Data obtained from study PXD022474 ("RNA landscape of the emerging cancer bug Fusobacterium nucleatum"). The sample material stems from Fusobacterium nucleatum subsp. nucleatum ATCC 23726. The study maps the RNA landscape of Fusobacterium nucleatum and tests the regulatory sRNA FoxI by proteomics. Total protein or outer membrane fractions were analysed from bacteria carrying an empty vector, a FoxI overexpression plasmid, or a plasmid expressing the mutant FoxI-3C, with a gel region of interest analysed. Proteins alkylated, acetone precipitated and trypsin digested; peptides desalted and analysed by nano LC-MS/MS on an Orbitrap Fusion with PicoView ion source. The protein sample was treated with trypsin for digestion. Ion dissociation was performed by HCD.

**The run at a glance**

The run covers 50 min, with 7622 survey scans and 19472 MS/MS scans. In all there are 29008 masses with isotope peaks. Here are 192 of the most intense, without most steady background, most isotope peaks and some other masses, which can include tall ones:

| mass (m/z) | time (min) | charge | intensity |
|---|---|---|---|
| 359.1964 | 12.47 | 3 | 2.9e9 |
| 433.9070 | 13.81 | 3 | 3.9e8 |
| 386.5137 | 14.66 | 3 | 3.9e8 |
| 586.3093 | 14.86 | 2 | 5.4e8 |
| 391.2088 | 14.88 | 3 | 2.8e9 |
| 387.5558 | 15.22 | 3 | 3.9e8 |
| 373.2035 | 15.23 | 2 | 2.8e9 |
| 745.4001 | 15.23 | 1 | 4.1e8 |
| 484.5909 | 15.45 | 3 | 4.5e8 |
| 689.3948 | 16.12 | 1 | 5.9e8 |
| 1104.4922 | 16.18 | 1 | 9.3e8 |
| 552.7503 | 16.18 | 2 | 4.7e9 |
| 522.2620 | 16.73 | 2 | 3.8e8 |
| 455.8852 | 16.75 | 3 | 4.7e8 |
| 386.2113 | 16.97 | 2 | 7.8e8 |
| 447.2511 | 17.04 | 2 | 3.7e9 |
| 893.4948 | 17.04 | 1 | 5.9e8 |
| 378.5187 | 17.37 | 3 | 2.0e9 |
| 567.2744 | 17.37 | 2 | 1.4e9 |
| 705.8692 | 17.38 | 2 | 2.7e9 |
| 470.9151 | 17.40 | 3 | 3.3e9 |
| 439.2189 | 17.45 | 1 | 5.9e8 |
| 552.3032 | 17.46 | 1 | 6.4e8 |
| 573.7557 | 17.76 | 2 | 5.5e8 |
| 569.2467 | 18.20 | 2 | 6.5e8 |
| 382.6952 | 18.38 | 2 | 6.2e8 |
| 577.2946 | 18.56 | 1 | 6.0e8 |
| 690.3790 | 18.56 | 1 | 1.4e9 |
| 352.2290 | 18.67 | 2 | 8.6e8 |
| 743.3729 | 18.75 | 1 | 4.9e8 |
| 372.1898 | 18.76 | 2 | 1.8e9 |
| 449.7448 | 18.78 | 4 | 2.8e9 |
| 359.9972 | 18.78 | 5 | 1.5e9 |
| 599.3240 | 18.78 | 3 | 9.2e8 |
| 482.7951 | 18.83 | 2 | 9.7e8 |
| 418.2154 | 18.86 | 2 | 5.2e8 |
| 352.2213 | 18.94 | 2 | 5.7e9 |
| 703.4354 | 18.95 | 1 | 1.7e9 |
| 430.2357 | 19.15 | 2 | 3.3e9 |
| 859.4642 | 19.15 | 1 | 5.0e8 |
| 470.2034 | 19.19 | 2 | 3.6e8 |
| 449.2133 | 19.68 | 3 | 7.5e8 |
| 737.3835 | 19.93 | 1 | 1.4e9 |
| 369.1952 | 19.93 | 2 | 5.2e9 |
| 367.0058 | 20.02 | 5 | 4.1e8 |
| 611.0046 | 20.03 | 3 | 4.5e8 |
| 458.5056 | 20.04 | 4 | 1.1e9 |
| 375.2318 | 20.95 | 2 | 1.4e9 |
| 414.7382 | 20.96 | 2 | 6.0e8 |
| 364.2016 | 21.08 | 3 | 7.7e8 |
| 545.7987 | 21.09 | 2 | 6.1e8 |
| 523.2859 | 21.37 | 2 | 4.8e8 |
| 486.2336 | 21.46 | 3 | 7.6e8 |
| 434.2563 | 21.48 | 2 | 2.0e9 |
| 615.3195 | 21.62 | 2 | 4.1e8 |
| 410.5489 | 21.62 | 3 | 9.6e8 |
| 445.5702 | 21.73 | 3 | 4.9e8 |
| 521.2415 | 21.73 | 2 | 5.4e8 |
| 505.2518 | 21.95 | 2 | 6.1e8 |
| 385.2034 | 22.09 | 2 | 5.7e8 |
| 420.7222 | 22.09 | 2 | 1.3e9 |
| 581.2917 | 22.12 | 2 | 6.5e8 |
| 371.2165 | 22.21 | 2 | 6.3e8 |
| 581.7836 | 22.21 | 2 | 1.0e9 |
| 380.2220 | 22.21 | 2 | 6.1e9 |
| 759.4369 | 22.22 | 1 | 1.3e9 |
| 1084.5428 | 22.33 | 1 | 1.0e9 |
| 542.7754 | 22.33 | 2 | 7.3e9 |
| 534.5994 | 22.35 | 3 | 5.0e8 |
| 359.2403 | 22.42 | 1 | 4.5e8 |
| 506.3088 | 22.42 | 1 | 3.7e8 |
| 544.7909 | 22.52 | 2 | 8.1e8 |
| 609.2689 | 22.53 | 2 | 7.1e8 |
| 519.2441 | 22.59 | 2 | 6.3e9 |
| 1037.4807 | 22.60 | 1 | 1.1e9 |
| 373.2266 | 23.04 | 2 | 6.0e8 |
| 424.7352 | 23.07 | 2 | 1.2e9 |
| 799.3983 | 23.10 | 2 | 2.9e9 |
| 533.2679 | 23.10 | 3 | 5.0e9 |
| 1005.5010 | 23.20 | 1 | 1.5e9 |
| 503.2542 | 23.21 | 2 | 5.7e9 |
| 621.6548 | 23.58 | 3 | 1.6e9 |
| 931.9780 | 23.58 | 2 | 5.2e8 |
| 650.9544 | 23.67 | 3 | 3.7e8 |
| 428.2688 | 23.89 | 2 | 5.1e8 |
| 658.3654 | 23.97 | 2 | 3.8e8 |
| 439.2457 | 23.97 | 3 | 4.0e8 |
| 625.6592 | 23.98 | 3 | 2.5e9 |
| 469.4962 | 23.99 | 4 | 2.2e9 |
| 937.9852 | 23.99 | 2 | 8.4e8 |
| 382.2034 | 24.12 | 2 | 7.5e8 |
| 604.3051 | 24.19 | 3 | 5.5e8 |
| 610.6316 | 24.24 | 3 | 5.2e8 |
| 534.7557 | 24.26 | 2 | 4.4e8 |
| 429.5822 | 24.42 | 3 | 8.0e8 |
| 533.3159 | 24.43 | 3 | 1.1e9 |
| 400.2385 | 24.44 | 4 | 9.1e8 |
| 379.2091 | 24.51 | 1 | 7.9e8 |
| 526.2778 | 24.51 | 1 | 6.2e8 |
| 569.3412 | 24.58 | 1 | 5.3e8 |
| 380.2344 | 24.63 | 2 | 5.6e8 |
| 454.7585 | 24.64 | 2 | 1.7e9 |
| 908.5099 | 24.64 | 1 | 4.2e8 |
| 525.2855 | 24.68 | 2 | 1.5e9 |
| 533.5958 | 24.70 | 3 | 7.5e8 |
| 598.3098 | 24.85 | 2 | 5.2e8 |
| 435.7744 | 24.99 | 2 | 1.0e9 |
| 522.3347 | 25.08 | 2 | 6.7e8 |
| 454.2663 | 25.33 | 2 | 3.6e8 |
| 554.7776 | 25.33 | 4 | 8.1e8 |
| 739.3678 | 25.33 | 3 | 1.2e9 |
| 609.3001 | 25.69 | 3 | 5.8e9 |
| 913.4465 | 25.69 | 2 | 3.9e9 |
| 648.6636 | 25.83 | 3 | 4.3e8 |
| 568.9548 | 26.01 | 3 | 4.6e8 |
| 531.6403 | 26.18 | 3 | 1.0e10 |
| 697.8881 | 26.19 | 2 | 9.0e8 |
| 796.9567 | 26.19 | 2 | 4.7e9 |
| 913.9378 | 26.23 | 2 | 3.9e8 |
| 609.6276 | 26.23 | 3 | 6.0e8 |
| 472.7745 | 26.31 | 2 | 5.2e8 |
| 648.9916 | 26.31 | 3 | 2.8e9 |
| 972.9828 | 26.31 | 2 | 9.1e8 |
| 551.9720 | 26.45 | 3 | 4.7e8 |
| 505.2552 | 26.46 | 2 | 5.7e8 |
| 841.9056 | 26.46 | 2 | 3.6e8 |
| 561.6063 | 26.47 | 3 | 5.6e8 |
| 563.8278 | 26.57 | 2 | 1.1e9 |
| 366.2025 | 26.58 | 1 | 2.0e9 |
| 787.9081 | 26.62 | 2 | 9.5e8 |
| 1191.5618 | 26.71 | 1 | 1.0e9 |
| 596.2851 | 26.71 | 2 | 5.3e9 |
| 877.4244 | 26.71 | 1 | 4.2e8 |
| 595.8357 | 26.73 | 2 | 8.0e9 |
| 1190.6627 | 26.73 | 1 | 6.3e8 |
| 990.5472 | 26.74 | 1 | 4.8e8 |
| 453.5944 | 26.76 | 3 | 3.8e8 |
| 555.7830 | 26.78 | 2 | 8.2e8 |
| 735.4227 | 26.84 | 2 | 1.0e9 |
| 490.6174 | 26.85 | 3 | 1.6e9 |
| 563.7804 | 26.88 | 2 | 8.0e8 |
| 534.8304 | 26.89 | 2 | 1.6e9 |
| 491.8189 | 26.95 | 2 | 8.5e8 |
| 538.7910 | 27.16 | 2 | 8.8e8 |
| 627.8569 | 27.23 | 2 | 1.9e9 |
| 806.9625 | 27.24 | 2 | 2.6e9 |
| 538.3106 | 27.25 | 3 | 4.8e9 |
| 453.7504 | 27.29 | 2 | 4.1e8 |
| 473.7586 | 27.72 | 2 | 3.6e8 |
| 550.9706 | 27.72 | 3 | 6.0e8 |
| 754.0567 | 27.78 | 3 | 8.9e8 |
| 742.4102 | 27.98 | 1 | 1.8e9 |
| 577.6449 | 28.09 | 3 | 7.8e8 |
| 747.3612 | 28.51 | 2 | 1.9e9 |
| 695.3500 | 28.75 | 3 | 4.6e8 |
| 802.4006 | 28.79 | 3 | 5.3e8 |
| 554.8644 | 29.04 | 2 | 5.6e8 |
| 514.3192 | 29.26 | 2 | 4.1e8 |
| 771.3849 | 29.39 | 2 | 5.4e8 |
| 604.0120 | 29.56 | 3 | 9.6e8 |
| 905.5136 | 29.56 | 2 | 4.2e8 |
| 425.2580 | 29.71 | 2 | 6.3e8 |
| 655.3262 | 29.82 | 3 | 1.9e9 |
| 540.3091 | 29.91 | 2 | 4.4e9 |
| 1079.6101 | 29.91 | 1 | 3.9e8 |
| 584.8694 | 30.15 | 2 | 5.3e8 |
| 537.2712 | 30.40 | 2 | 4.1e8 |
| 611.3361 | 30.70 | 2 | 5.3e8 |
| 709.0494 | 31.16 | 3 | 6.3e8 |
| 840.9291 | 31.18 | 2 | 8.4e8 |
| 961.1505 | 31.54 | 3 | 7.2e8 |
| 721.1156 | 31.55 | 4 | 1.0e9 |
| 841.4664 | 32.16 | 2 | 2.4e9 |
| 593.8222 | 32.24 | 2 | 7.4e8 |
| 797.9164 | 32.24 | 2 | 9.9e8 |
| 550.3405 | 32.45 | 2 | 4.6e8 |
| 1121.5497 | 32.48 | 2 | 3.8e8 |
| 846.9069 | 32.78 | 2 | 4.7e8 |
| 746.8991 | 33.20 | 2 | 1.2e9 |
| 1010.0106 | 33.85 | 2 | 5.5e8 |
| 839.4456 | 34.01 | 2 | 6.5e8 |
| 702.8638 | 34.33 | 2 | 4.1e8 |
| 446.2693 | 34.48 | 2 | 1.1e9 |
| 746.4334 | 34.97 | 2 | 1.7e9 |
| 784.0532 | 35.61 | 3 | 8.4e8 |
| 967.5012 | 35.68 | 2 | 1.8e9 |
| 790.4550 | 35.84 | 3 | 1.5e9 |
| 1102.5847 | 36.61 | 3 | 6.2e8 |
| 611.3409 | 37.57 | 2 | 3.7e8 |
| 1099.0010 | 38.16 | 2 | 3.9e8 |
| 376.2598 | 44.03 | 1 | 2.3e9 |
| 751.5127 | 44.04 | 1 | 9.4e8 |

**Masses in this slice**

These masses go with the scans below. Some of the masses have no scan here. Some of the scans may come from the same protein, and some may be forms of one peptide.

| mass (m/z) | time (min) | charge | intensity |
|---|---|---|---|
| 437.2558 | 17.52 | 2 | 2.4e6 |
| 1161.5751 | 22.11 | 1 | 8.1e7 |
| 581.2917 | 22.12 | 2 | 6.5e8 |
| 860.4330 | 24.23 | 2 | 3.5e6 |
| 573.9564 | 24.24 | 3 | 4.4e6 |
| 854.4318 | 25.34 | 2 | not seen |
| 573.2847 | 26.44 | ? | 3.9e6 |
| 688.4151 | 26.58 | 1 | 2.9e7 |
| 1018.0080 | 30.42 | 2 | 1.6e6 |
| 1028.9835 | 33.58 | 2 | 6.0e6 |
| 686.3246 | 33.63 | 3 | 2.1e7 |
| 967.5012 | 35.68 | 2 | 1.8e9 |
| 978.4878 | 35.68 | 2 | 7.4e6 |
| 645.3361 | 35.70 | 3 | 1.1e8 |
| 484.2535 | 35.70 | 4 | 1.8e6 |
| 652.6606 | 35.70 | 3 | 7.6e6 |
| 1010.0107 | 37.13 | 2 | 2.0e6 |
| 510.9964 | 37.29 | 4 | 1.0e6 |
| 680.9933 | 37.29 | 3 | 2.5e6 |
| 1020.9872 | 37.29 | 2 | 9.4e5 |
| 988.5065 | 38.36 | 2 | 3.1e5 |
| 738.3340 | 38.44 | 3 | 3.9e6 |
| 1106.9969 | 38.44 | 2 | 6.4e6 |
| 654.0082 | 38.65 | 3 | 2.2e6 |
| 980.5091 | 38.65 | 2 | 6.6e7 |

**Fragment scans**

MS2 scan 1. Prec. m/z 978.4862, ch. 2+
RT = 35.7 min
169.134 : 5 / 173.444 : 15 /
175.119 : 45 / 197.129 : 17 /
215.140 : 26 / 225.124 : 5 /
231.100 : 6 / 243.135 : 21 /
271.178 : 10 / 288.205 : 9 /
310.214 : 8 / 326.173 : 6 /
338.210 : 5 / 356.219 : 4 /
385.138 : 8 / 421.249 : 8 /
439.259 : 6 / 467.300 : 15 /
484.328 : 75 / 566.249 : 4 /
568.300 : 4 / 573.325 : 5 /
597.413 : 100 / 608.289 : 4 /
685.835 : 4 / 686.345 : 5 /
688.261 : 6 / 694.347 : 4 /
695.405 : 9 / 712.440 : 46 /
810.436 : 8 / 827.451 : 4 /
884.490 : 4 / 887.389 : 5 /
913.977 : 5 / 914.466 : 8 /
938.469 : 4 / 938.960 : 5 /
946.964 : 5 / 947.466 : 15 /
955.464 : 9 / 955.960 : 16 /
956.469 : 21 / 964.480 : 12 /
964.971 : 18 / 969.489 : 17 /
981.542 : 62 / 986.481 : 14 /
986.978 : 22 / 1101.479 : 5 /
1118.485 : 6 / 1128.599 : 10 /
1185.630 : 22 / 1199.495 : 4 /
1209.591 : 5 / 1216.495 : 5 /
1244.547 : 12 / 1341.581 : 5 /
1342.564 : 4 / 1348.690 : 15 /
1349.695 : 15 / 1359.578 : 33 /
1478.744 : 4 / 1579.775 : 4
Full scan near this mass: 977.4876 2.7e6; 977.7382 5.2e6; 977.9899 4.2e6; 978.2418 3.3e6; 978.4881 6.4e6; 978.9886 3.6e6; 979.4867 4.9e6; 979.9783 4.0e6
Shortlist:
1. ELLTEYGFPGDDIPVIR, carrying a sodium ion in place of a proton (+21.982 Da) at an undetermined site, 90%
Source protein: Elongation factor Tu (tuf, Q8R603)
Interpreted peaks: 175.119 [y1 +R], 288.205 [y2 +I], 484.328 [y4 +PV], 597.413 [y5 +I], 712.440 [y6 +D], 884.490 [y8 +GD], 981.542 [y9 +P], 1128.599 [y10 +F], 1185.630 [y11 +G], 1348.690 [y12 +Y], 913.977 [y16(2+)], 243.135 [b2 +EL], 356.219 [b3 +L], 608.289 [b5 +TE[+21.9819]], 1244.547 [b11], 1359.578 [b12 +D], 271.178 [y2-NH3], 467.300 [y4-NH3], 695.405 [y6-NH3], 810.436 [y7-NH3], 225.124 [b2-H2O], 338.210 [b3-H2O], 439.259 [b4-H2O], 1341.581 [b12-H2O], 215.140 [a2], 969.489 [prec-H2O(2+)], 169.134 [int(PV-CO)], 197.129 [int(PV)], 310.214 [int(IPV)], 326.173 [int(DIP)], 385.138 [int(PGDD)], 1349.695 [y12 M+1]

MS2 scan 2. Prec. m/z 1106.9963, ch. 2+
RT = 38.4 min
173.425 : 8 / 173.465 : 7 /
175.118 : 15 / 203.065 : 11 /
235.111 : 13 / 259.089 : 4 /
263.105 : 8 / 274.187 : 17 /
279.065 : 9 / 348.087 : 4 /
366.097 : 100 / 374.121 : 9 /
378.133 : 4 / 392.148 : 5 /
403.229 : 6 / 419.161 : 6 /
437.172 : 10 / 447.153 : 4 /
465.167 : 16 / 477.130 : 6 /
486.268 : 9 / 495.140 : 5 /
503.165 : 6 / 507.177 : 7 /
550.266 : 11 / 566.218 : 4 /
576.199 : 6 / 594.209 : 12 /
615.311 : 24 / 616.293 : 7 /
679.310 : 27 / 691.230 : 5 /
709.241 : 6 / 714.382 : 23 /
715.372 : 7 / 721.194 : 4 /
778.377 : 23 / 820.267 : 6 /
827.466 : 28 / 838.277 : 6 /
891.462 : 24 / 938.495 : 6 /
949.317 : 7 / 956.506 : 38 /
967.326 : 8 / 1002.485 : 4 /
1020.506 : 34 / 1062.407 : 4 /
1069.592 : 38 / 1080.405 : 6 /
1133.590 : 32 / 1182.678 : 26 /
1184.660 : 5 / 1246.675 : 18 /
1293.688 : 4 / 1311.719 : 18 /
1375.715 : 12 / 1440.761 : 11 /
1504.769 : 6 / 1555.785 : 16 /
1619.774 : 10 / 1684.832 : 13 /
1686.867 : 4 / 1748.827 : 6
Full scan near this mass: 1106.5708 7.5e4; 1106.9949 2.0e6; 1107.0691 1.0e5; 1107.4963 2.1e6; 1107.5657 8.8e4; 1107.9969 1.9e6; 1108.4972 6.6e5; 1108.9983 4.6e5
Shortlist:
1. SDM[+31.9898]VEDEELLELVEM[+15.9949]EVR, 90%
Source protein: Elongation factor Tu (tuf, Q8R603)
Interpreted peaks: 175.118 [y1 +R], 274.187 [y2 +V], 403.229 [y3 +E], 550.266 [y4 +M[+15.9949]], 679.310 [y5 +E], 778.377 [y6 +V], 891.462 [y7 +L], 1020.506 [y8 +E], 1133.590 [y9 +L], 1246.675 [y10 +L], 1375.715 [y11 +E], 1504.769 [y12 +E], 1619.774 [y13 +D], 1748.827 [y14 +E], 203.065 [b2 +SD], 366.097 [b3 +M[+31.9898]], 465.167 [b4 +V], 594.209 [b5 +E], 709.241 [b6 +D], 838.277 [b7 +E], 967.326 [b8 +E], 1080.405 [b9 +L], 486.268 [y4-CH4SO], 615.311 [y5-CH4SO], 714.382 [y6-CH4SO], 827.466 [y7-CH4SO], 956.506 [y8-CH4SO], 1002.485 [y8-H2O], 1069.592 [y9-CH4SO], 1182.678 [y10-CH4SO], 1311.719 [y11-CH4SO], 1440.761 [y12-CH4SO], 1555.785 [y13-CH4SO], 1684.832 [y14-CH4SO], 348.087 [b3-H2O], 447.153 [b4-H2O], 576.199 [b5-H2O], 691.230 [b6-H2O], 820.267 [b7-H2O], 949.317 [b8-H2O], 1062.407 [b9-H2O], 437.172 [a4], 235.111 [int(M[+31.9898]V-CO)], 263.105 [int(M[+31.9898]V)], 279.065 [int(DM[+31.9898])], 374.121 [int(EDE)], 378.133 [int(DM[+31.9898]V)], 392.148 [int(M[+31.9898]VE)], 503.165 [int(EDEE)], 507.177 [int(DM[+31.9898]VE)]

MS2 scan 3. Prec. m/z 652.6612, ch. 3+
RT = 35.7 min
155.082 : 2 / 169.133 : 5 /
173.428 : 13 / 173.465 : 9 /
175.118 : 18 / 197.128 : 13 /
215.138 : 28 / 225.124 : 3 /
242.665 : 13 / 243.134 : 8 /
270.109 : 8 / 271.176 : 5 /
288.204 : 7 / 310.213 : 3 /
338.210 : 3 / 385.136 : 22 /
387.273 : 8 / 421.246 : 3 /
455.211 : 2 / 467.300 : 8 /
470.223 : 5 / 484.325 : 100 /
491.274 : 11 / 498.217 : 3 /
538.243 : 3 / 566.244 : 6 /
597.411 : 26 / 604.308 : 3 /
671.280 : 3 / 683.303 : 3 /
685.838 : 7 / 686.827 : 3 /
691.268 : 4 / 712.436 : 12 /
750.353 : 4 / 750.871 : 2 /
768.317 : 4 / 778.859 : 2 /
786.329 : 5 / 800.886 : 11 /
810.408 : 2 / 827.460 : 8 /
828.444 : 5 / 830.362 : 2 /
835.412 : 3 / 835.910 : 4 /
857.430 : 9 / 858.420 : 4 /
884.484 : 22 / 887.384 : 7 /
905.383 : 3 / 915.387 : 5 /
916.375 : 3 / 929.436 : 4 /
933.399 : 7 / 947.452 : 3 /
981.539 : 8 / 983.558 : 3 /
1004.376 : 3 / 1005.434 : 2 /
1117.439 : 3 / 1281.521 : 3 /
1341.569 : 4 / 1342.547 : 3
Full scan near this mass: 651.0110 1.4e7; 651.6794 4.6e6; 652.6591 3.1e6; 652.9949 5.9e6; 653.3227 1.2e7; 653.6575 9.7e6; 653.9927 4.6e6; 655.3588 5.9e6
The same neutral mass and time as scan 1, whose b2, y2, y4, y5, y6, y8 and y9 recur. So this is probably the same peptide, although on its own this scan gives no match.
Shortlist: none found

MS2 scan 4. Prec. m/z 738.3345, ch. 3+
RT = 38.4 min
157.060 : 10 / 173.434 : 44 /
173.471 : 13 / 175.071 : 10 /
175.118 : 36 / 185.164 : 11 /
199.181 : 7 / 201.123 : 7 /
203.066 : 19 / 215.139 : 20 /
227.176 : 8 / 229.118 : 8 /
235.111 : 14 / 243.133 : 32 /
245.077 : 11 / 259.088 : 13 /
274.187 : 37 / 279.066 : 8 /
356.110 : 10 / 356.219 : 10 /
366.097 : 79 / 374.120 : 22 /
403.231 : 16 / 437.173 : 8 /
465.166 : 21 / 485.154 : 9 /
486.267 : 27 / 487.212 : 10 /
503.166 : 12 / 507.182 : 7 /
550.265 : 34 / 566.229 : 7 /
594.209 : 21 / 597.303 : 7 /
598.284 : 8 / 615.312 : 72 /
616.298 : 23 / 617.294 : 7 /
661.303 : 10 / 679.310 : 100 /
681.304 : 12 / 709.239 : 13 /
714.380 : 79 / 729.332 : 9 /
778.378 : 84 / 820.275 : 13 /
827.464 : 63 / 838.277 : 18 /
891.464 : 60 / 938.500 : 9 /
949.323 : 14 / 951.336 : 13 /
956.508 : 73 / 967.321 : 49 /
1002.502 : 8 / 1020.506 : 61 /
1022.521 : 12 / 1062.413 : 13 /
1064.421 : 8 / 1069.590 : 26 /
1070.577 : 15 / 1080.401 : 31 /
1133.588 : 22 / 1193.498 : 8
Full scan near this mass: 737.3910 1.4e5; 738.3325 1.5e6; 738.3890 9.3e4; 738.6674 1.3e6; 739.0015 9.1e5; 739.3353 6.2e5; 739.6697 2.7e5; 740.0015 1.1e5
Same neutral mass as scan 2, in a different charge state and at about the same time. Recurring here: that scan's y2, y3, y4, y5, y6, y7, y8 and y9.
Shortlist:
1. SDM[+31.9898]VEDEELLELVEM[+15.9949]EVR, 90%
Source protein: Elongation factor Tu (tuf, Q8R603)
Interpreted peaks: 175.118 [y1 +R], 274.187 [y2 +V], 403.231 [y3 +E], 550.265 [y4 +M[+15.9949]], 679.310 [y5 +E], 778.378 [y6 +V], 891.464 [y7 +L], 1020.506 [y8 +E], 1133.588 [y9 +L], 203.066 [b2 +SD], 366.097 [b3 +M[+31.9898]], 465.166 [b4 +V], 594.209 [b5 +E], 709.239 [b6 +D], 838.277 [b7 +E], 967.321 [b8 +E], 1080.401 [b9 +L], 1193.498 [b10 +L], 486.267 [y4-CH4SO], 615.312 [y5-CH4SO], 661.303 [y5-H2O], 714.380 [y6-CH4SO], 827.464 [y7-CH4SO], 956.508 [y8-CH4SO], 1002.502 [y8-H2O], 1069.590 [y9-CH4SO], 820.275 [b7-H2O], 175.071 [a2], 437.173 [a4], 199.181 [int(LL-CO)], 201.123 [int(VE-CO)], 215.139 [int(EL-CO)], 227.176 [int(LL)], 229.118 [int(VE)], 243.133 [int(EL)], 245.077 [int(ED)], 279.066 [int(DM[+31.9898])], 356.110 [int(EDE-H2O)], 356.219 [int(ELL)], 374.120 [int(EDE)], 503.166 [int(EDEE)]

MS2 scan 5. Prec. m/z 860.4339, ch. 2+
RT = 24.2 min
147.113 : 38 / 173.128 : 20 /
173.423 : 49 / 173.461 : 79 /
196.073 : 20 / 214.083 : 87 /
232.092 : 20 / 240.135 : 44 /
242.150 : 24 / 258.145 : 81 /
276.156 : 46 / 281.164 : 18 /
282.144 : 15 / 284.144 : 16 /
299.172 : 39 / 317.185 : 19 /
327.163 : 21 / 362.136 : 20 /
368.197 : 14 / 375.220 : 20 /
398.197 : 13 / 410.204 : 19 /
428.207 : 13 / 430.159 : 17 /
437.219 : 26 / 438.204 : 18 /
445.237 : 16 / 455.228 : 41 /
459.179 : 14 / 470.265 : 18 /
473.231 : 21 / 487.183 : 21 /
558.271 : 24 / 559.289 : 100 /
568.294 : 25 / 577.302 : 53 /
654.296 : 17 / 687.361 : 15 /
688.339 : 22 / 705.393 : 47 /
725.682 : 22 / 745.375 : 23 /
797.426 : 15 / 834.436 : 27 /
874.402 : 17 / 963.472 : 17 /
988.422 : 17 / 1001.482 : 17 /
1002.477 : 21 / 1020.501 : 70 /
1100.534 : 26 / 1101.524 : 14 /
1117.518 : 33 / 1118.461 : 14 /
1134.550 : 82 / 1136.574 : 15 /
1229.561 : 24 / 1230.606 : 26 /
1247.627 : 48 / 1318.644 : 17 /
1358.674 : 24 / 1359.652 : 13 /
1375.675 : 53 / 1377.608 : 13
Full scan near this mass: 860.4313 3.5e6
Shortlist:
1. GSSLGALNGEEKW[+15.9949]VEK, 90%
Source protein: Elongation factor Tu (tuf, Q8R603)
Interpreted peaks: 147.113 [y1 +K], 276.156 [y2 +E], 375.220 [y3 +V], 577.302 [y4 +W[+15.9949]], 705.393 [y5 +K], 834.436 [y6 +E], 963.472 [y7 +E], 1020.501 [y8 +G], 1134.550 [y9 +N], 1247.627 [y10 +L], 1318.644 [y11 +A], 1375.675 [y12 +G], 688.339 [y12(2+)], 232.092 [b3 +GSS], 473.231 [b6 +LGA], 258.145 [y2-H2O], 559.289 [y4-H2O], 1002.477 [y8-H2O], 1117.518 [y9-NH3], 1230.606 [y10-NH3], 1358.674 [y12-NH3], 214.083 [b3-H2O], 327.163 [b4-H2O], 455.228 [b6-H2O], 445.237 [a6], 242.150 [int(LGA)], 299.172 [int(ALN)], 430.159 [int(NGEE)]

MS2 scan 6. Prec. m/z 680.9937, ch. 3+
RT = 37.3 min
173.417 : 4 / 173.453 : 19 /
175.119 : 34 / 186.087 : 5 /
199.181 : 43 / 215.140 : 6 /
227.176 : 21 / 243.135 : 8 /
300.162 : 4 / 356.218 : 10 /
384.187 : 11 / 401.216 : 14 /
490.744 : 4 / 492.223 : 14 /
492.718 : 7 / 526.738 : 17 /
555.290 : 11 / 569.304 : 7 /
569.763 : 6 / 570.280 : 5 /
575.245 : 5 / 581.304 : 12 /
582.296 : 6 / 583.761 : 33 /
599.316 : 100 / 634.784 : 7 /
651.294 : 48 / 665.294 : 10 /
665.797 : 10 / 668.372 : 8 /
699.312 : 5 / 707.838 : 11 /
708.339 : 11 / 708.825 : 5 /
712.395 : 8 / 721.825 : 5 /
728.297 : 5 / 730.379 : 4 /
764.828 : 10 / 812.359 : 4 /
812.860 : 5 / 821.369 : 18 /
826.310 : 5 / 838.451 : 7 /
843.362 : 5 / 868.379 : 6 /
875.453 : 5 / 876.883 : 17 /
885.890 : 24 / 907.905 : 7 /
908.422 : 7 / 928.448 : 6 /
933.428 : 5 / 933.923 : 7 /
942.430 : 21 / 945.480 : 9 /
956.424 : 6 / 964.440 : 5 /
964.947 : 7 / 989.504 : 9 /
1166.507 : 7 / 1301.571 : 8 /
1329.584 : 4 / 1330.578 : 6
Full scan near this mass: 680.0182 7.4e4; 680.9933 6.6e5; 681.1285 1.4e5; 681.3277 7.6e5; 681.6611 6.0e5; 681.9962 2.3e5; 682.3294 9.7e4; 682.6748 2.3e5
Shortlist:
1. ILELMEAVDNYIPTPER with a calcium ion in place of two protons (+37.947 Da) (unlocalised), 90%
Source protein: Elongation factor Tu (tuf, Q8R603)
Interpreted peaks: 175.119 [y1 +R], 401.216 [y3 +PE], 599.316 [y5 +PT], 300.162 [y5(2+)], 712.395 [y6 +I], 875.453 [y7 +Y], 989.504 [y8 +N], 907.905 [y15(2+)], 964.440 [y16(2+) +L], 227.176 [b2 +IL], 356.218 [b3 +E], 1166.507 [b10], 1329.584 [b11 +Y], 384.187 [y3-NH3], 581.304 [y5-H2O], 582.296 [y5-NH3], 199.181 [a2], 1301.571 [a11], 964.947 [y16(2+) M+1], 1330.578 [b11 M+1]

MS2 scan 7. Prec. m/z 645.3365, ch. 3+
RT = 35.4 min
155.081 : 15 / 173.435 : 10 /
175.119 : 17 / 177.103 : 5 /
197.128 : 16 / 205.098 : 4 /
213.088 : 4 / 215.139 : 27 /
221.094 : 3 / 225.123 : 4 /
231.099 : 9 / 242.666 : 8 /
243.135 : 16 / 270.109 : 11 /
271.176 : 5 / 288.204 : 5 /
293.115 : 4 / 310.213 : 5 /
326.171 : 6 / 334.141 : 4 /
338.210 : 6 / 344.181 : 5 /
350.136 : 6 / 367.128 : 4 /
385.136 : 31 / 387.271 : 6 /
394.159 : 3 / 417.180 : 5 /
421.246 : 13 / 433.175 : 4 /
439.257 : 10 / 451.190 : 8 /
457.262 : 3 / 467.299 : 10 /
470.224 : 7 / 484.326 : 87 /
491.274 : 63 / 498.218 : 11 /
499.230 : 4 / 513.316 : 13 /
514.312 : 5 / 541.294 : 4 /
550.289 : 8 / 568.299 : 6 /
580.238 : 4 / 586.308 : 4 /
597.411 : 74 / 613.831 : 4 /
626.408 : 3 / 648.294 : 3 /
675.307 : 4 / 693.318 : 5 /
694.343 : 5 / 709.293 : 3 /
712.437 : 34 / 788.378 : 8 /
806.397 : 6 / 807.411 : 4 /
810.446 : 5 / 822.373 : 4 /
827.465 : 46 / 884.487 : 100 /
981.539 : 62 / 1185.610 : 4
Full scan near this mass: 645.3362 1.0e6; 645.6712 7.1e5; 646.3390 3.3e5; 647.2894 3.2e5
Against scan 1, the neutral mass is about 21.97 Da lighter. Recurring here: that scan's b2, y1, y2, y4, y5, y6, y8 and y9. Moved by the same mass: that scan's b5 to 586.308.
Shortlist:
1. ELLTEYGFPGDDIPVIR, 99%
Source protein: Elongation factor Tu (tuf, Q8R603)
Interpreted peaks: 175.119 [y1 +R], 288.204 [y2 +I], 387.271 [y3 +V], 484.326 [y4 +P], 242.666 [y4(2+)], 597.411 [y5 +I], 712.437 [y6 +D], 827.465 [y7 +D], 884.487 [y8 +G], 981.539 [y9 +P], 491.274 [y9(2+)], 243.135 [b2 +EL], 457.262 [b4 +LT], 586.308 [b5 +E], 806.397 [b7 +YG], 271.176 [y2-NH3], 467.299 [y4-NH3], 810.446 [y7-NH3], 225.123 [b2-H2O], 338.210 [b3-H2O], 439.257 [b4-H2O], 568.299 [b5-H2O], 788.378 [b7-H2O], 215.139 [a2], 155.081 [int(PG)], 177.103 [int(GF-CO)], 197.128 [int(PV)], 205.098 [int(GF)], 213.088 [int(TE-H2O)], 221.094 [int(YG)], 231.099 [int(TE)], 270.109 [int(PGD)], 293.115 [int(EY)], 310.213 [int(IPV)], 326.171 [int(DIP)], 344.181 [int(LTE)], 350.136 [int(EYG)], 385.136 [int(PGDD)], 394.159 [int(TEY)], 417.180 [int(FPGD)], 498.218 [int(PGDDI)]

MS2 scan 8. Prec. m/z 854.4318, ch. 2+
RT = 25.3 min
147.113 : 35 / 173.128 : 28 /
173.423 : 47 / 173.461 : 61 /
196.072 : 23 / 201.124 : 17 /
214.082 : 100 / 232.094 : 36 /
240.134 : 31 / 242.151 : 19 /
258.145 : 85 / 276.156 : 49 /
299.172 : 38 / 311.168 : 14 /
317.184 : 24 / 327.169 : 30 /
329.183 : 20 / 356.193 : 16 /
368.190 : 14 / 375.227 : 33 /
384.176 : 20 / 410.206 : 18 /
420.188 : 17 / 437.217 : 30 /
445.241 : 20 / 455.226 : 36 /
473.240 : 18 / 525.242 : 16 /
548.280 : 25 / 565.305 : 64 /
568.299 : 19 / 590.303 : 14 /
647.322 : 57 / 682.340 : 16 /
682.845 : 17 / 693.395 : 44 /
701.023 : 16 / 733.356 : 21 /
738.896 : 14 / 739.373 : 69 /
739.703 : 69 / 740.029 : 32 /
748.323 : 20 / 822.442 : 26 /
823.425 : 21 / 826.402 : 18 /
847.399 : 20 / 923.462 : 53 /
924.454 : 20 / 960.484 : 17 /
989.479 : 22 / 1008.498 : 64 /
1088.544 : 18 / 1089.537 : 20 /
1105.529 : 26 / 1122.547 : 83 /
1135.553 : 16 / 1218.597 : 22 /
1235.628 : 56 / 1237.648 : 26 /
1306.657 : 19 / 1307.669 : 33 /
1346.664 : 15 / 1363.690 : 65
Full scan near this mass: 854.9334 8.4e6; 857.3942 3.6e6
Compared with scan 5, the neutral mass is about 12.00 Da lighter. Shared peaks include scan 5's b3, b6, y1, y2 and y3. Moved by the same mass: scan 5's y4 to 565.305, y5 to 693.395, y6 to 822.442, y8 to 1008.498, y9 to 1122.547.
Shortlist:
1. GSSLGALNGEEKW[+3.9949]VEK, 90%
Source protein: Elongation factor Tu (tuf, Q8R603)
Interpreted peaks: 147.113 [y1 +K], 276.156 [y2 +E], 375.227 [y3 +V], 565.305 [y4 +W[+3.9949]], 693.395 [y5 +K], 822.442 [y6 +E], 1008.498 [y8 +GE], 1122.547 [y9 +N], 1235.628 [y10 +L], 1306.657 [y11 +A], 1363.690 [y12 +G], 682.340 [y12(2+)], 738.896 [y13(2+) +L], 232.094 [b3 +GSS], 473.240 [b6 +LGA], 258.145 [y2-H2O], 548.280 [y4-NH3], 1105.529 [y9-NH3], 1218.597 [y10-NH3], 1346.664 [y12-NH3], 214.082 [b3-H2O], 327.169 [b4-H2O], 455.226 [b6-H2O], 568.299 [b7-H2O], 739.373 [b9-H2O], 445.241 [a6], 173.128 [int(SL-CO)], 201.124 [int(SL)], 242.151 [int(LGA)], 299.172 [int(ALN)], 329.183 [int(SLGA)], 356.193 [int(GALN)], 682.845 [y12(2+) M+1]

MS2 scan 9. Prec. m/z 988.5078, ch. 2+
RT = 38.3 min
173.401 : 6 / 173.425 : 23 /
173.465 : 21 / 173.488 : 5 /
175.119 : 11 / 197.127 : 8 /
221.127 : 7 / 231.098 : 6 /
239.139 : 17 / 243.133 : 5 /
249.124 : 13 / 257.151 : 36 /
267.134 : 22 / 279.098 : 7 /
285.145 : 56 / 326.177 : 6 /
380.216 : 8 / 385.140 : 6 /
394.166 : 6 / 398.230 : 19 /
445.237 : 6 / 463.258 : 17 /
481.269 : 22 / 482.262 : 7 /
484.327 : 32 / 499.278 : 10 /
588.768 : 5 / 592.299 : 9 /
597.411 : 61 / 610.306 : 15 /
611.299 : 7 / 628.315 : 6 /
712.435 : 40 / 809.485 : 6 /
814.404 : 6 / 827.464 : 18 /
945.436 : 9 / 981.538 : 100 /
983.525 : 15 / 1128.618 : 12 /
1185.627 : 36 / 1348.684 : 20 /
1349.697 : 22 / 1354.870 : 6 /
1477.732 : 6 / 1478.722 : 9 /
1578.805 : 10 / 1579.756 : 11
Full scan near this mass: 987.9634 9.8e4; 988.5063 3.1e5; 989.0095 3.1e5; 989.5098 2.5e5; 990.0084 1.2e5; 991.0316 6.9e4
Against scan 7, the neutral mass is about 42.01 Da heavier. Recurring here: scan 7's y1, y4, y5, y6, y7 and y9. Shifted by that mass: that scan's b2 to 285.145, b4 to 499.278, b5 to 628.315.
Shortlist:
1. [+42.0106]-ELLTEYGFPGDDIPVIR, 75%
Source protein: Elongation factor Tu (tuf, Q8R603), if the peptide is right
Interpreted peaks: 175.119 [y1 +R], 484.327 [y4 +PVI], 597.411 [y5 +I], 712.435 [y6 +D], 827.464 [y7 +D], 981.538 [y9 +PG], 1128.618 [y10 +F], 1185.627 [y11 +G], 1348.684 [y12 +Y], 1477.732 [y13 +E], 1578.805 [y14 +T], 285.145 [b2 +[+42.0106]-EL], 398.230 [b3 +L], 499.278 [b4 +T], 628.315 [b5 +E], 482.262 [y9-H2O(2+)], 267.134 [b2-H2O], 380.216 [b3-H2O], 481.269 [b4-H2O], 610.306 [b5-H2O], 257.151 [a2], 197.127 [int(PV)], 231.098 [int(TE)], 1349.697 [y12 M+1]

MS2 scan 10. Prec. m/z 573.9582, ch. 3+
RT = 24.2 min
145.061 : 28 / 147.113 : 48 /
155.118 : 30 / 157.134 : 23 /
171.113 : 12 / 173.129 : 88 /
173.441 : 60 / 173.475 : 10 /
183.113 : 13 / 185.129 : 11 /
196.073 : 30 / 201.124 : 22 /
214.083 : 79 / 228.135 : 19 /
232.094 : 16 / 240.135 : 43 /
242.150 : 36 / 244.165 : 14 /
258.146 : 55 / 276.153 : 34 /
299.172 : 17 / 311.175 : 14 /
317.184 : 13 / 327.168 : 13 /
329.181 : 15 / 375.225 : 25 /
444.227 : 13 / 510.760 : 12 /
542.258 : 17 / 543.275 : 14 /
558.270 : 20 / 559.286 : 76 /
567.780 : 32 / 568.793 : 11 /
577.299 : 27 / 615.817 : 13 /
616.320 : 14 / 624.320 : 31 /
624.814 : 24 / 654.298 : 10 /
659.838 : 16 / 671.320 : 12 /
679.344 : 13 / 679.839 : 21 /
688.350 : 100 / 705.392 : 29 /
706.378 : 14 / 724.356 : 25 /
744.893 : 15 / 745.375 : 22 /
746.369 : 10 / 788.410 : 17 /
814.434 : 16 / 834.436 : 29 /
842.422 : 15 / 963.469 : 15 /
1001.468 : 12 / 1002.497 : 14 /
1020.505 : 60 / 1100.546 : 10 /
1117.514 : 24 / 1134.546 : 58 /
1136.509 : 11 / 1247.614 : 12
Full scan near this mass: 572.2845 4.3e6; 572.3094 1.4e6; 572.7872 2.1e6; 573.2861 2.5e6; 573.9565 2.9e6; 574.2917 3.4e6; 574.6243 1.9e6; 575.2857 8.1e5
Same neutral mass as scan 5, at another charge and at about the same time. Recurring here: scan 5's y4, y5, y6, y7, y8, y9, y10 and y12(2+).
Shortlist:
1. GSSLGALNGEEKW[+15.9949]VEK, 90%
Source protein: Elongation factor Tu (tuf, Q8R603)
Interpreted peaks: 147.113 [y1 +K], 276.153 [y2 +E], 375.225 [y3 +V], 577.299 [y4 +W[+15.9949]], 705.392 [y5 +K], 834.436 [y6 +E], 963.469 [y7 +E], 1020.505 [y8 +G], 510.760 [y8(2+)], 1134.546 [y9 +N], 567.780 [y9(2+)], 1247.614 [y10 +L], 624.320 [y10(2+)], 659.838 [y11(2+) +A], 688.350 [y12(2+) +G], 744.893 [y13(2+) +L], 788.410 [y14(2+) +S], 145.061 [b2 +GS], 232.094 [b3 +S], 258.146 [y2-H2O], 559.286 [y4-H2O], 1002.497 [y8-H2O], 1117.514 [y9-NH3], 679.344 [y12-H2O(2+)], 679.839 [y12-NH3(2+)], 214.083 [b3-H2O], 327.168 [b4-H2O], 157.134 [int(AL-CO)], 171.113 [int(LG)], 173.129 [int(SL-CO)], 183.113 [int(SL-H2O)], 185.129 [int(AL)], 201.124 [int(SL)], 228.135 [int(LN)], 242.150 [int(LGA)], 299.172 [int(ALN)], 329.181 [int(SLGA)]

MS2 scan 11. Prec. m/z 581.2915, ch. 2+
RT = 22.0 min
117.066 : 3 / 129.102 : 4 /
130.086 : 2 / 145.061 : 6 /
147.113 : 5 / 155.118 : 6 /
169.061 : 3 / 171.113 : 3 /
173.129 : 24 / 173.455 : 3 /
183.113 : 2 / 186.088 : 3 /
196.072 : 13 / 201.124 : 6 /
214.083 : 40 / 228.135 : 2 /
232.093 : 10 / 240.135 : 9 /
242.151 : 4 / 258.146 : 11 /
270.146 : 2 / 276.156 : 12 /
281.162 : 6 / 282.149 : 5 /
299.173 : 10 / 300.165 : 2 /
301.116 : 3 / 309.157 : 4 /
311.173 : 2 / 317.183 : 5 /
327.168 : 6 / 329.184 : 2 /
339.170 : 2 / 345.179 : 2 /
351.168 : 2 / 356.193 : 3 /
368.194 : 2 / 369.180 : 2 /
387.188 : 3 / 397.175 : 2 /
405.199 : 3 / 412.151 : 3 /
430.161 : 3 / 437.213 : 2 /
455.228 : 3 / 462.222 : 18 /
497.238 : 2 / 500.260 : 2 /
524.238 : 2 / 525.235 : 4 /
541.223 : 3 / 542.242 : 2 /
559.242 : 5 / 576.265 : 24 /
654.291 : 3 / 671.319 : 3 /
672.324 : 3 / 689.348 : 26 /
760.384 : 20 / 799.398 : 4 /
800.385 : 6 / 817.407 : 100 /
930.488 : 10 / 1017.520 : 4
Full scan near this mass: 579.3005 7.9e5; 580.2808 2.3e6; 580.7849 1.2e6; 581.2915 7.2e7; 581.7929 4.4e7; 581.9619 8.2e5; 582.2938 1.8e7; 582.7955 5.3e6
Compared with scan 8, the neutral mass is about 546.28 Da lighter. Shared peaks include scan 8's b3, y1 and y2. Moved by the same mass: that scan's y8 to 462.222 (y4 here), y9 to 576.265 (y5 here), y10 to 689.348 (y6 here), y11 to 760.384 (y7 here), y12 to 817.407 (y8 here).
Shortlist:
1. GSSLGALNGEEK, 99%
Source protein: Elongation factor Tu (tuf, Q8R603)
Interpreted peaks: 147.113 [y1 +K], 276.156 [y2 +E], 405.199 [y3 +E], 462.222 [y4 +G], 576.265 [y5 +N], 689.348 [y6 +L], 760.384 [y7 +A], 817.407 [y8 +G], 930.488 [y9 +L], 1017.520 [y10 +S], 145.061 [b2 +GS], 232.093 [b3 +S], 345.179 [b4 +L], 129.102 [y1-H2O], 130.086 [y1-NH3], 258.146 [y2-H2O], 387.188 [y3-H2O], 559.242 [y5-NH3], 672.324 [y6-NH3], 799.398 [y8-H2O], 800.385 [y8-NH3], 500.260 [y10-H2O(2+)], 214.083 [b3-H2O], 327.168 [b4-H2O], 455.228 [b6-H2O], 117.066 [a2], 317.183 [a4], 171.113 [int(LG)], 173.129 [int(SL-CO)], 183.113 [int(SL-H2O)], 201.124 [int(SL)], 228.135 [int(LN)], 242.151 [int(LGA)], 299.173 [int(ALN)], 301.116 [int(NGE)], 329.184 [int(SLGA)], 356.193 [int(GALN)], 430.161 [int(NGEE)]

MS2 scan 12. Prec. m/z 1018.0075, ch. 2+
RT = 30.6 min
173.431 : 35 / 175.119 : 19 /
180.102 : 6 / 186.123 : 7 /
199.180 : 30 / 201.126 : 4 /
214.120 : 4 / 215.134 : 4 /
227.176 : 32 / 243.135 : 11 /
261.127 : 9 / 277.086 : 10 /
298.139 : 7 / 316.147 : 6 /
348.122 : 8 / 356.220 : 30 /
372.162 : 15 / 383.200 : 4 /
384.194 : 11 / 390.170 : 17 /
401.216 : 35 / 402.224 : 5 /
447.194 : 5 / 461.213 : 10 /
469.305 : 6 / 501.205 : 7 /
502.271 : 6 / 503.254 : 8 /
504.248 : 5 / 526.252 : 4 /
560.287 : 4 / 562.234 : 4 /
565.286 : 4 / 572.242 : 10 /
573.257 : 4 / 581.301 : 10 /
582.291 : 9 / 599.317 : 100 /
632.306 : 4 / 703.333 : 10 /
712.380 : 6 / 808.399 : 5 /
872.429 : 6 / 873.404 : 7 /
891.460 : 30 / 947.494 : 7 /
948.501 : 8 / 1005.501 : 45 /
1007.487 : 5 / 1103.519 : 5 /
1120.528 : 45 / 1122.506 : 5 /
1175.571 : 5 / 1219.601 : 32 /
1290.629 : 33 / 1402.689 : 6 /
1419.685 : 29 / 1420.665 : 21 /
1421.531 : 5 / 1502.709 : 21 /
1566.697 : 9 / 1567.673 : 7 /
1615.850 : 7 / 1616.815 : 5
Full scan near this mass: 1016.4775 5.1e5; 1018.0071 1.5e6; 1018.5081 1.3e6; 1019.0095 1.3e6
Shortlist: not identified

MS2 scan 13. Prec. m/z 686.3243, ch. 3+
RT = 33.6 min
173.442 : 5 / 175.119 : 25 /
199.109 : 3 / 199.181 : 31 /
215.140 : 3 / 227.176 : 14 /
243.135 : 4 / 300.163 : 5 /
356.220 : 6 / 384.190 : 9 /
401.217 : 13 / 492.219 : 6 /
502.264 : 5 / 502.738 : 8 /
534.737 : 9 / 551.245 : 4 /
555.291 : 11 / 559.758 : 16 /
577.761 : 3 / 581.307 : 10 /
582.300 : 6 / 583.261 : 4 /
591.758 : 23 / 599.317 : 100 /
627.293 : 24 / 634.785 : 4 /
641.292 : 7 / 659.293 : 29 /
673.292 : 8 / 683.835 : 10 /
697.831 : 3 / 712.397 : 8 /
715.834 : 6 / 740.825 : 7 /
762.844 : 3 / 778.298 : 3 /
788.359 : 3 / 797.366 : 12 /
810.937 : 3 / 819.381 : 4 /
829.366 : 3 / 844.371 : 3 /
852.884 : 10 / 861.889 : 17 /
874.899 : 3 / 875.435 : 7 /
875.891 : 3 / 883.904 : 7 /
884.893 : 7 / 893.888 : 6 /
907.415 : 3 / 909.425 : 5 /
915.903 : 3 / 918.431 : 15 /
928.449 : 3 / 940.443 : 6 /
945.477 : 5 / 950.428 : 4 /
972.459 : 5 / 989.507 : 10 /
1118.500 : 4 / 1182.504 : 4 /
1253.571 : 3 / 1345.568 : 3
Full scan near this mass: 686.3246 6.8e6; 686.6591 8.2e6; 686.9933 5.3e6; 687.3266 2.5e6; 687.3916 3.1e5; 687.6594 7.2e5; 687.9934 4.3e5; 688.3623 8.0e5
Relative to scan 6, this peptide measures about 15.99 Da heavier. The peaks in common include scan 6's b2, b3, y1, y3, y5, y5(2+), y6 and y8. Shifted by that mass, divided by the ion's charge: that scan's b10 to 1182.504, b11 to 1345.568, y15(2+) to 915.903.
Shortlist:
1. ILELM[+15.9949]EAVDNYIPTPER, carrying a calcium ion in place of two protons (+37.947 Da) at an undetermined site, 90%
Source protein: Elongation factor Tu (tuf, Q8R603)
Interpreted peaks: 175.119 [y1 +R], 401.217 [y3 +PE], 502.264 [y4 +T], 599.317 [y5 +P], 300.163 [y5(2+)], 712.397 [y6 +I], 989.507 [y8 +NY], 915.903 [y15(2+)], 227.176 [b2 +IL], 356.220 [b3 +E], 1182.504 [b10], 1345.568 [b11 +Y], 384.190 [y3-NH3], 581.307 [y5-H2O], 883.904 [y15-CH4SO(2+)], 199.181 [a2], 199.109 [int(PT)], 215.140 [int(LE-CO)], 243.135 [int(LE)]

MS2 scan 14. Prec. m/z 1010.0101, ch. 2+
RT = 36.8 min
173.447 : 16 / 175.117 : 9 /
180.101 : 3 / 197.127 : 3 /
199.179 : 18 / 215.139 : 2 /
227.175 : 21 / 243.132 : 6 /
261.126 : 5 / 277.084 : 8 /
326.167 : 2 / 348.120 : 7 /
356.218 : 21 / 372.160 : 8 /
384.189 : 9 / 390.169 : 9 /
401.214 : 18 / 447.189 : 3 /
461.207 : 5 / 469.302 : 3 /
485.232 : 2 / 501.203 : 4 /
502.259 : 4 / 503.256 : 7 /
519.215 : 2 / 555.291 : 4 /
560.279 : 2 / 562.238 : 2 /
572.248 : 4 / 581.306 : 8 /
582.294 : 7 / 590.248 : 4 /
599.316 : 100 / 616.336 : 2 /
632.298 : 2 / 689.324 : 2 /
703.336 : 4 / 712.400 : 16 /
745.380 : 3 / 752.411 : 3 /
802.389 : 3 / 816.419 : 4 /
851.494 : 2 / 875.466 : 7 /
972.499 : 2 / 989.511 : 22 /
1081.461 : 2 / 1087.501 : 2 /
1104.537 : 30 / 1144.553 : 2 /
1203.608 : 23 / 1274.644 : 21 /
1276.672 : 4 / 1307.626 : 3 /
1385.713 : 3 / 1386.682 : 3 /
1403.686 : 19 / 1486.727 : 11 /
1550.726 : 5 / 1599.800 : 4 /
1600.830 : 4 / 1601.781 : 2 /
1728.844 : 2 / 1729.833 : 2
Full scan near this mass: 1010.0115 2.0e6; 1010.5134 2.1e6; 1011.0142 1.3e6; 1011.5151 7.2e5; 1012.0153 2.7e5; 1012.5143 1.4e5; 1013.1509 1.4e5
Compared with scan 13, this peptide measures about 37.95 Da lighter. Recurring here: scan 13's b2, b3, y1, y3, y4, y5, y6 and y8. Shifted by that mass: that scan's b10 to 1144.553, b11 to 1307.626.
Shortlist:
1. ILELM[+15.9949]EAVDNYIPTPER, 99%
Source protein: Elongation factor Tu (tuf, Q8R603)
Interpreted peaks: 175.117 [y1 +R], 401.214 [y3 +PE], 502.259 [y4 +T], 599.316 [y5 +P], 712.400 [y6 +I], 875.466 [y7 +Y], 989.511 [y8 +N], 1104.537 [y9 +D], 1203.608 [y10 +V], 1274.644 [y11 +A], 1403.686 [y12 +E], 1550.726 [y13 +M[+15.9949]], 227.175 [b2 +IL], 356.218 [b3 +E], 469.302 [b4 +L], 616.336 [b5 +M[+15.9949]], 745.380 [b6 +E], 816.419 [b7 +A], 1144.553 [b10 +VDN], 1307.626 [b11 +Y], 384.189 [y3-NH3], 485.232 [y4-NH3], 581.306 [y5-H2O], 582.294 [y5-NH3], 1087.501 [y9-NH3], 1486.727 [y13-CH4SO], 1599.800 [y14-CH4SO], 1728.844 [y15-CH4SO], 851.494 [b8-CH4SO], 1601.781 [b14-NH3], 199.179 [a2], 261.126 [int(LM[+15.9949])], 277.084 [int(M[+15.9949]E)], 348.120 [int(M[+15.9949]EA)], 372.160 [int(ELM[+15.9949]-H2O)], 390.169 [int(ELM[+15.9949])], 447.189 [int(M[+15.9949]EAV)], 461.207 [int(LM[+15.9949]EA)], 503.256 [int(LELM[+15.9949])], 519.215 [int(ELM[+15.9949]E)], 1729.833 [y15-CH4SO M+1]

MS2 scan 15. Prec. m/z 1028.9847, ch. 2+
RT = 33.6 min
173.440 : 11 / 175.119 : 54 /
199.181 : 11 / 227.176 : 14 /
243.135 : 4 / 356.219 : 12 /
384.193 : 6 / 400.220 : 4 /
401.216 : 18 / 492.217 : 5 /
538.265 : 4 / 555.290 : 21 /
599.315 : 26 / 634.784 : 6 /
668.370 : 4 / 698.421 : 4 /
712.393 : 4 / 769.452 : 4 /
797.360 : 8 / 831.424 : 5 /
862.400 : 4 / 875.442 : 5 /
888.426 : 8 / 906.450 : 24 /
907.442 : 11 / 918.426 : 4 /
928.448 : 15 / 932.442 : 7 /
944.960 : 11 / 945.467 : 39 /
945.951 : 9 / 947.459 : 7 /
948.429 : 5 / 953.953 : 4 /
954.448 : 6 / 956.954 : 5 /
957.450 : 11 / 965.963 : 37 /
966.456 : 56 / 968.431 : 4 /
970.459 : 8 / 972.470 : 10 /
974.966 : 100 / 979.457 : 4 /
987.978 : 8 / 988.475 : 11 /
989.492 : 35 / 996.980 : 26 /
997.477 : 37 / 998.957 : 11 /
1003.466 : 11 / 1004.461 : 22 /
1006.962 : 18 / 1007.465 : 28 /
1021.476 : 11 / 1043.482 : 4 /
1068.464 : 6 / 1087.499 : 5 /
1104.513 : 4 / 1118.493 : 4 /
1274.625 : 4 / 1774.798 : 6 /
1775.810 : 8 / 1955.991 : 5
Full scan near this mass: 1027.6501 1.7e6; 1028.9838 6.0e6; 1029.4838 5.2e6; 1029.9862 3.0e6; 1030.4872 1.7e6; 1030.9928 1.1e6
The same neutral mass as scan 13, at another charge and at about the same time. A modification may sit on another residue here, which would move the fragments between the two sites. Shared peaks include scan 13's b2, y1, y3, y5, y6 and y8.
Shortlist:
1. ILELM[+15.9949]EAVDNYIPTPER, carrying a calcium ion in place of two protons (+37.947 Da) at an undetermined site, 90%
Source protein: Elongation factor Tu (tuf, Q8R603)
Interpreted peaks: 175.119 [y1 +R], 401.216 [y3 +PE], 599.315 [y5 +PT], 712.393 [y6 +I], 989.492 [y8 +NY], 1104.513 [y9 +D], 1274.625 [y11 +AV], 227.176 [b2 +IL], 1068.464 [b9], 384.193 [y3-NH3], 972.470 [y8-NH3], 1087.499 [y9-NH3], 1004.461 [b9-CH4SO], 199.181 [a2], 996.980 [prec-CH4SO(2+)], 997.477 [prec-CH4SO(2+) M+1]

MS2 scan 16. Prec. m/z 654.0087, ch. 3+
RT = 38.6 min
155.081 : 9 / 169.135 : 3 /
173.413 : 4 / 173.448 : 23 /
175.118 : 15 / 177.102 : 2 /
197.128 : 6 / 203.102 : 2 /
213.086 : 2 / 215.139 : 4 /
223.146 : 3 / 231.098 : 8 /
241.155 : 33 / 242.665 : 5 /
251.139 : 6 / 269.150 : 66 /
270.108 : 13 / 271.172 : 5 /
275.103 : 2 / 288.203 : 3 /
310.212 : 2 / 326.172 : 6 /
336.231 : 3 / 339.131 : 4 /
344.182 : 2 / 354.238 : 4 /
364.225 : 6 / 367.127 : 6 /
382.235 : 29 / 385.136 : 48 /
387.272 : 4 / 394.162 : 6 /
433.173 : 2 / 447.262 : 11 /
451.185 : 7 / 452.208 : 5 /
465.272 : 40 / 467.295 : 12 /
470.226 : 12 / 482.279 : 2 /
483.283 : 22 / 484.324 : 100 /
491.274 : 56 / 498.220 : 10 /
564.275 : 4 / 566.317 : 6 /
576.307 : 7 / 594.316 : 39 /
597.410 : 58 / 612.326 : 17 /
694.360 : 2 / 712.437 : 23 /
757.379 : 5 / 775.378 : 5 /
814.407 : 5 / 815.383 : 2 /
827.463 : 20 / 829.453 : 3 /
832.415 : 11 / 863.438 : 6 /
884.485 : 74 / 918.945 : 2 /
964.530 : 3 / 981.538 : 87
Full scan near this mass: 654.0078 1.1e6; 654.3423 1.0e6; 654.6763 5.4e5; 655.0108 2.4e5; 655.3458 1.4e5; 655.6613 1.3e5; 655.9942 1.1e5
Compared with scan 7, the neutral mass is about 26.02 Da heavier. The peaks in common include that scan's y4, y4(2+), y5, y6, y7, y8, y9 and y9(2+). Moved by the same mass: that scan's b2 to 269.150, b4 to 483.283, b5 to 612.326, b7 to 832.415.
Shortlist:
1. [+26.0157]-ELLTEYGFPGDDIPVIR, 90%
Source protein: Elongation factor Tu (tuf, Q8R603)
Interpreted peaks: 175.118 [y1 +R], 288.203 [y2 +I], 387.272 [y3 +V], 484.324 [y4 +P], 242.665 [y4(2+)], 597.410 [y5 +I], 712.437 [y6 +D], 827.463 [y7 +D], 884.485 [y8 +G], 981.538 [y9 +P], 491.274 [y9(2+)], 269.150 [b2 +[+26.0157]-EL], 382.235 [b3 +L], 483.283 [b4 +T], 612.326 [b5 +E], 775.378 [b6 +Y], 832.415 [b7 +G], 271.172 [y2-NH3], 467.295 [y4-NH3], 251.139 [b2-H2O], 364.225 [b3-H2O], 465.272 [b4-H2O], 594.316 [b5-H2O], 757.379 [b6-H2O], 814.407 [b7-H2O], 241.155 [a2], 354.238 [a3], 155.081 [int(PG)], 169.135 [int(PV-CO)], 197.128 [int(PV)], 203.102 [int(TE-CO)], 213.086 [int(TE-H2O)], 215.139 [int(LT)], 231.098 [int(TE)], 270.108 [int(PGD)], 310.212 [int(IPV)], 326.172 [int(DIP)], 344.182 [int(LTE)], 385.136 [int(PGDD)], 394.162 [int(TEY)], 451.185 [int(TEYG)], 498.220 [int(PGDDI)]

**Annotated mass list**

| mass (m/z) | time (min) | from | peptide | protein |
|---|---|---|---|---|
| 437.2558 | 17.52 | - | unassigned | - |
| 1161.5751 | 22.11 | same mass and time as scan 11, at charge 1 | GSSLGALNGEEK | tuf |
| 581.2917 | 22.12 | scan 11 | GSSLGALNGEEK | tuf |
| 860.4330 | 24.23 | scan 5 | GSSLGALNGEEKW[+15.9949]VEK | tuf |
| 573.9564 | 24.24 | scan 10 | GSSLGALNGEEKW[+15.9949]VEK | tuf |
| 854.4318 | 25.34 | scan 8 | GSSLGALNGEEKW[+3.9949]VEK | tuf |
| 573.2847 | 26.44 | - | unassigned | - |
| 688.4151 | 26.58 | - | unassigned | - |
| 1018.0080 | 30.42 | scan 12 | unassigned | - |
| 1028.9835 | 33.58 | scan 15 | ILELM[+15.9949]EAVDNYIPTPER with a calcium ion in place of two protons (+37.947 Da); the site is not settled | tuf |
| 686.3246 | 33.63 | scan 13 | ILELM[+15.9949]EAVDNYIPTPER plus a calcium ion in place of two protons (+37.947 Da), site not determined | tuf |
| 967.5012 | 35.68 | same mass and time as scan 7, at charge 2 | ELLTEYGFPGDDIPVIR | tuf |
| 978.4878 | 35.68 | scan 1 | ELLTEYGFPGDDIPVIR + a sodium ion in place of a proton (+21.982 Da) (site open) | tuf |
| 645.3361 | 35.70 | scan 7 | ELLTEYGFPGDDIPVIR | tuf |
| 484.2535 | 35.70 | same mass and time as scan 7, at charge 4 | ELLTEYGFPGDDIPVIR | tuf |
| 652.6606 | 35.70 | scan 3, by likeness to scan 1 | ELLTEYGFPGDDIPVIR, carrying a sodium ion in place of a proton (+21.982 Da) at an undetermined site | tuf |
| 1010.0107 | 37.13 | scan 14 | ILELM[+15.9949]EAVDNYIPTPER | tuf |
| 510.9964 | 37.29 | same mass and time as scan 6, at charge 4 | ILELMEAVDNYIPTPER, carrying a calcium ion in place of two protons (+37.947 Da) at an undetermined site | tuf |
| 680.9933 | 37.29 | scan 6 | ILELMEAVDNYIPTPER + a calcium ion in place of two protons (+37.947 Da) (site open) | tuf |
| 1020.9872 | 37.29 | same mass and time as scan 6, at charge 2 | ILELMEAVDNYIPTPER plus a calcium ion in place of two protons (+37.947 Da), site not determined | tuf |
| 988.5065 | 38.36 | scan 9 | [+42.0106]-ELLTEYGFPGDDIPVIR (uncertain) | tuf, if the peptide is right |
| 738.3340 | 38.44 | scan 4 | SDM[+31.9898]VEDEELLELVEM[+15.9949]EVR | tuf |
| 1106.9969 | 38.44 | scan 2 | SDM[+31.9898]VEDEELLELVEM[+15.9949]EVR | tuf |
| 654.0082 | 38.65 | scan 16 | [+26.0157]-ELLTEYGFPGDDIPVIR | tuf |
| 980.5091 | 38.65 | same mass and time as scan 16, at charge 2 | [+26.0157]-ELLTEYGFPGDDIPVIR | tuf |

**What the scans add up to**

- Scans 1, 2, 4, 5, 6, 7, 8, 10, 11, 13, 14, 15 and 16: 5 peptides of Elongation factor Tu (tuf, Q8R603). These scans cover residues 138-205 of its 394 residues. Scan 9 may belong here too.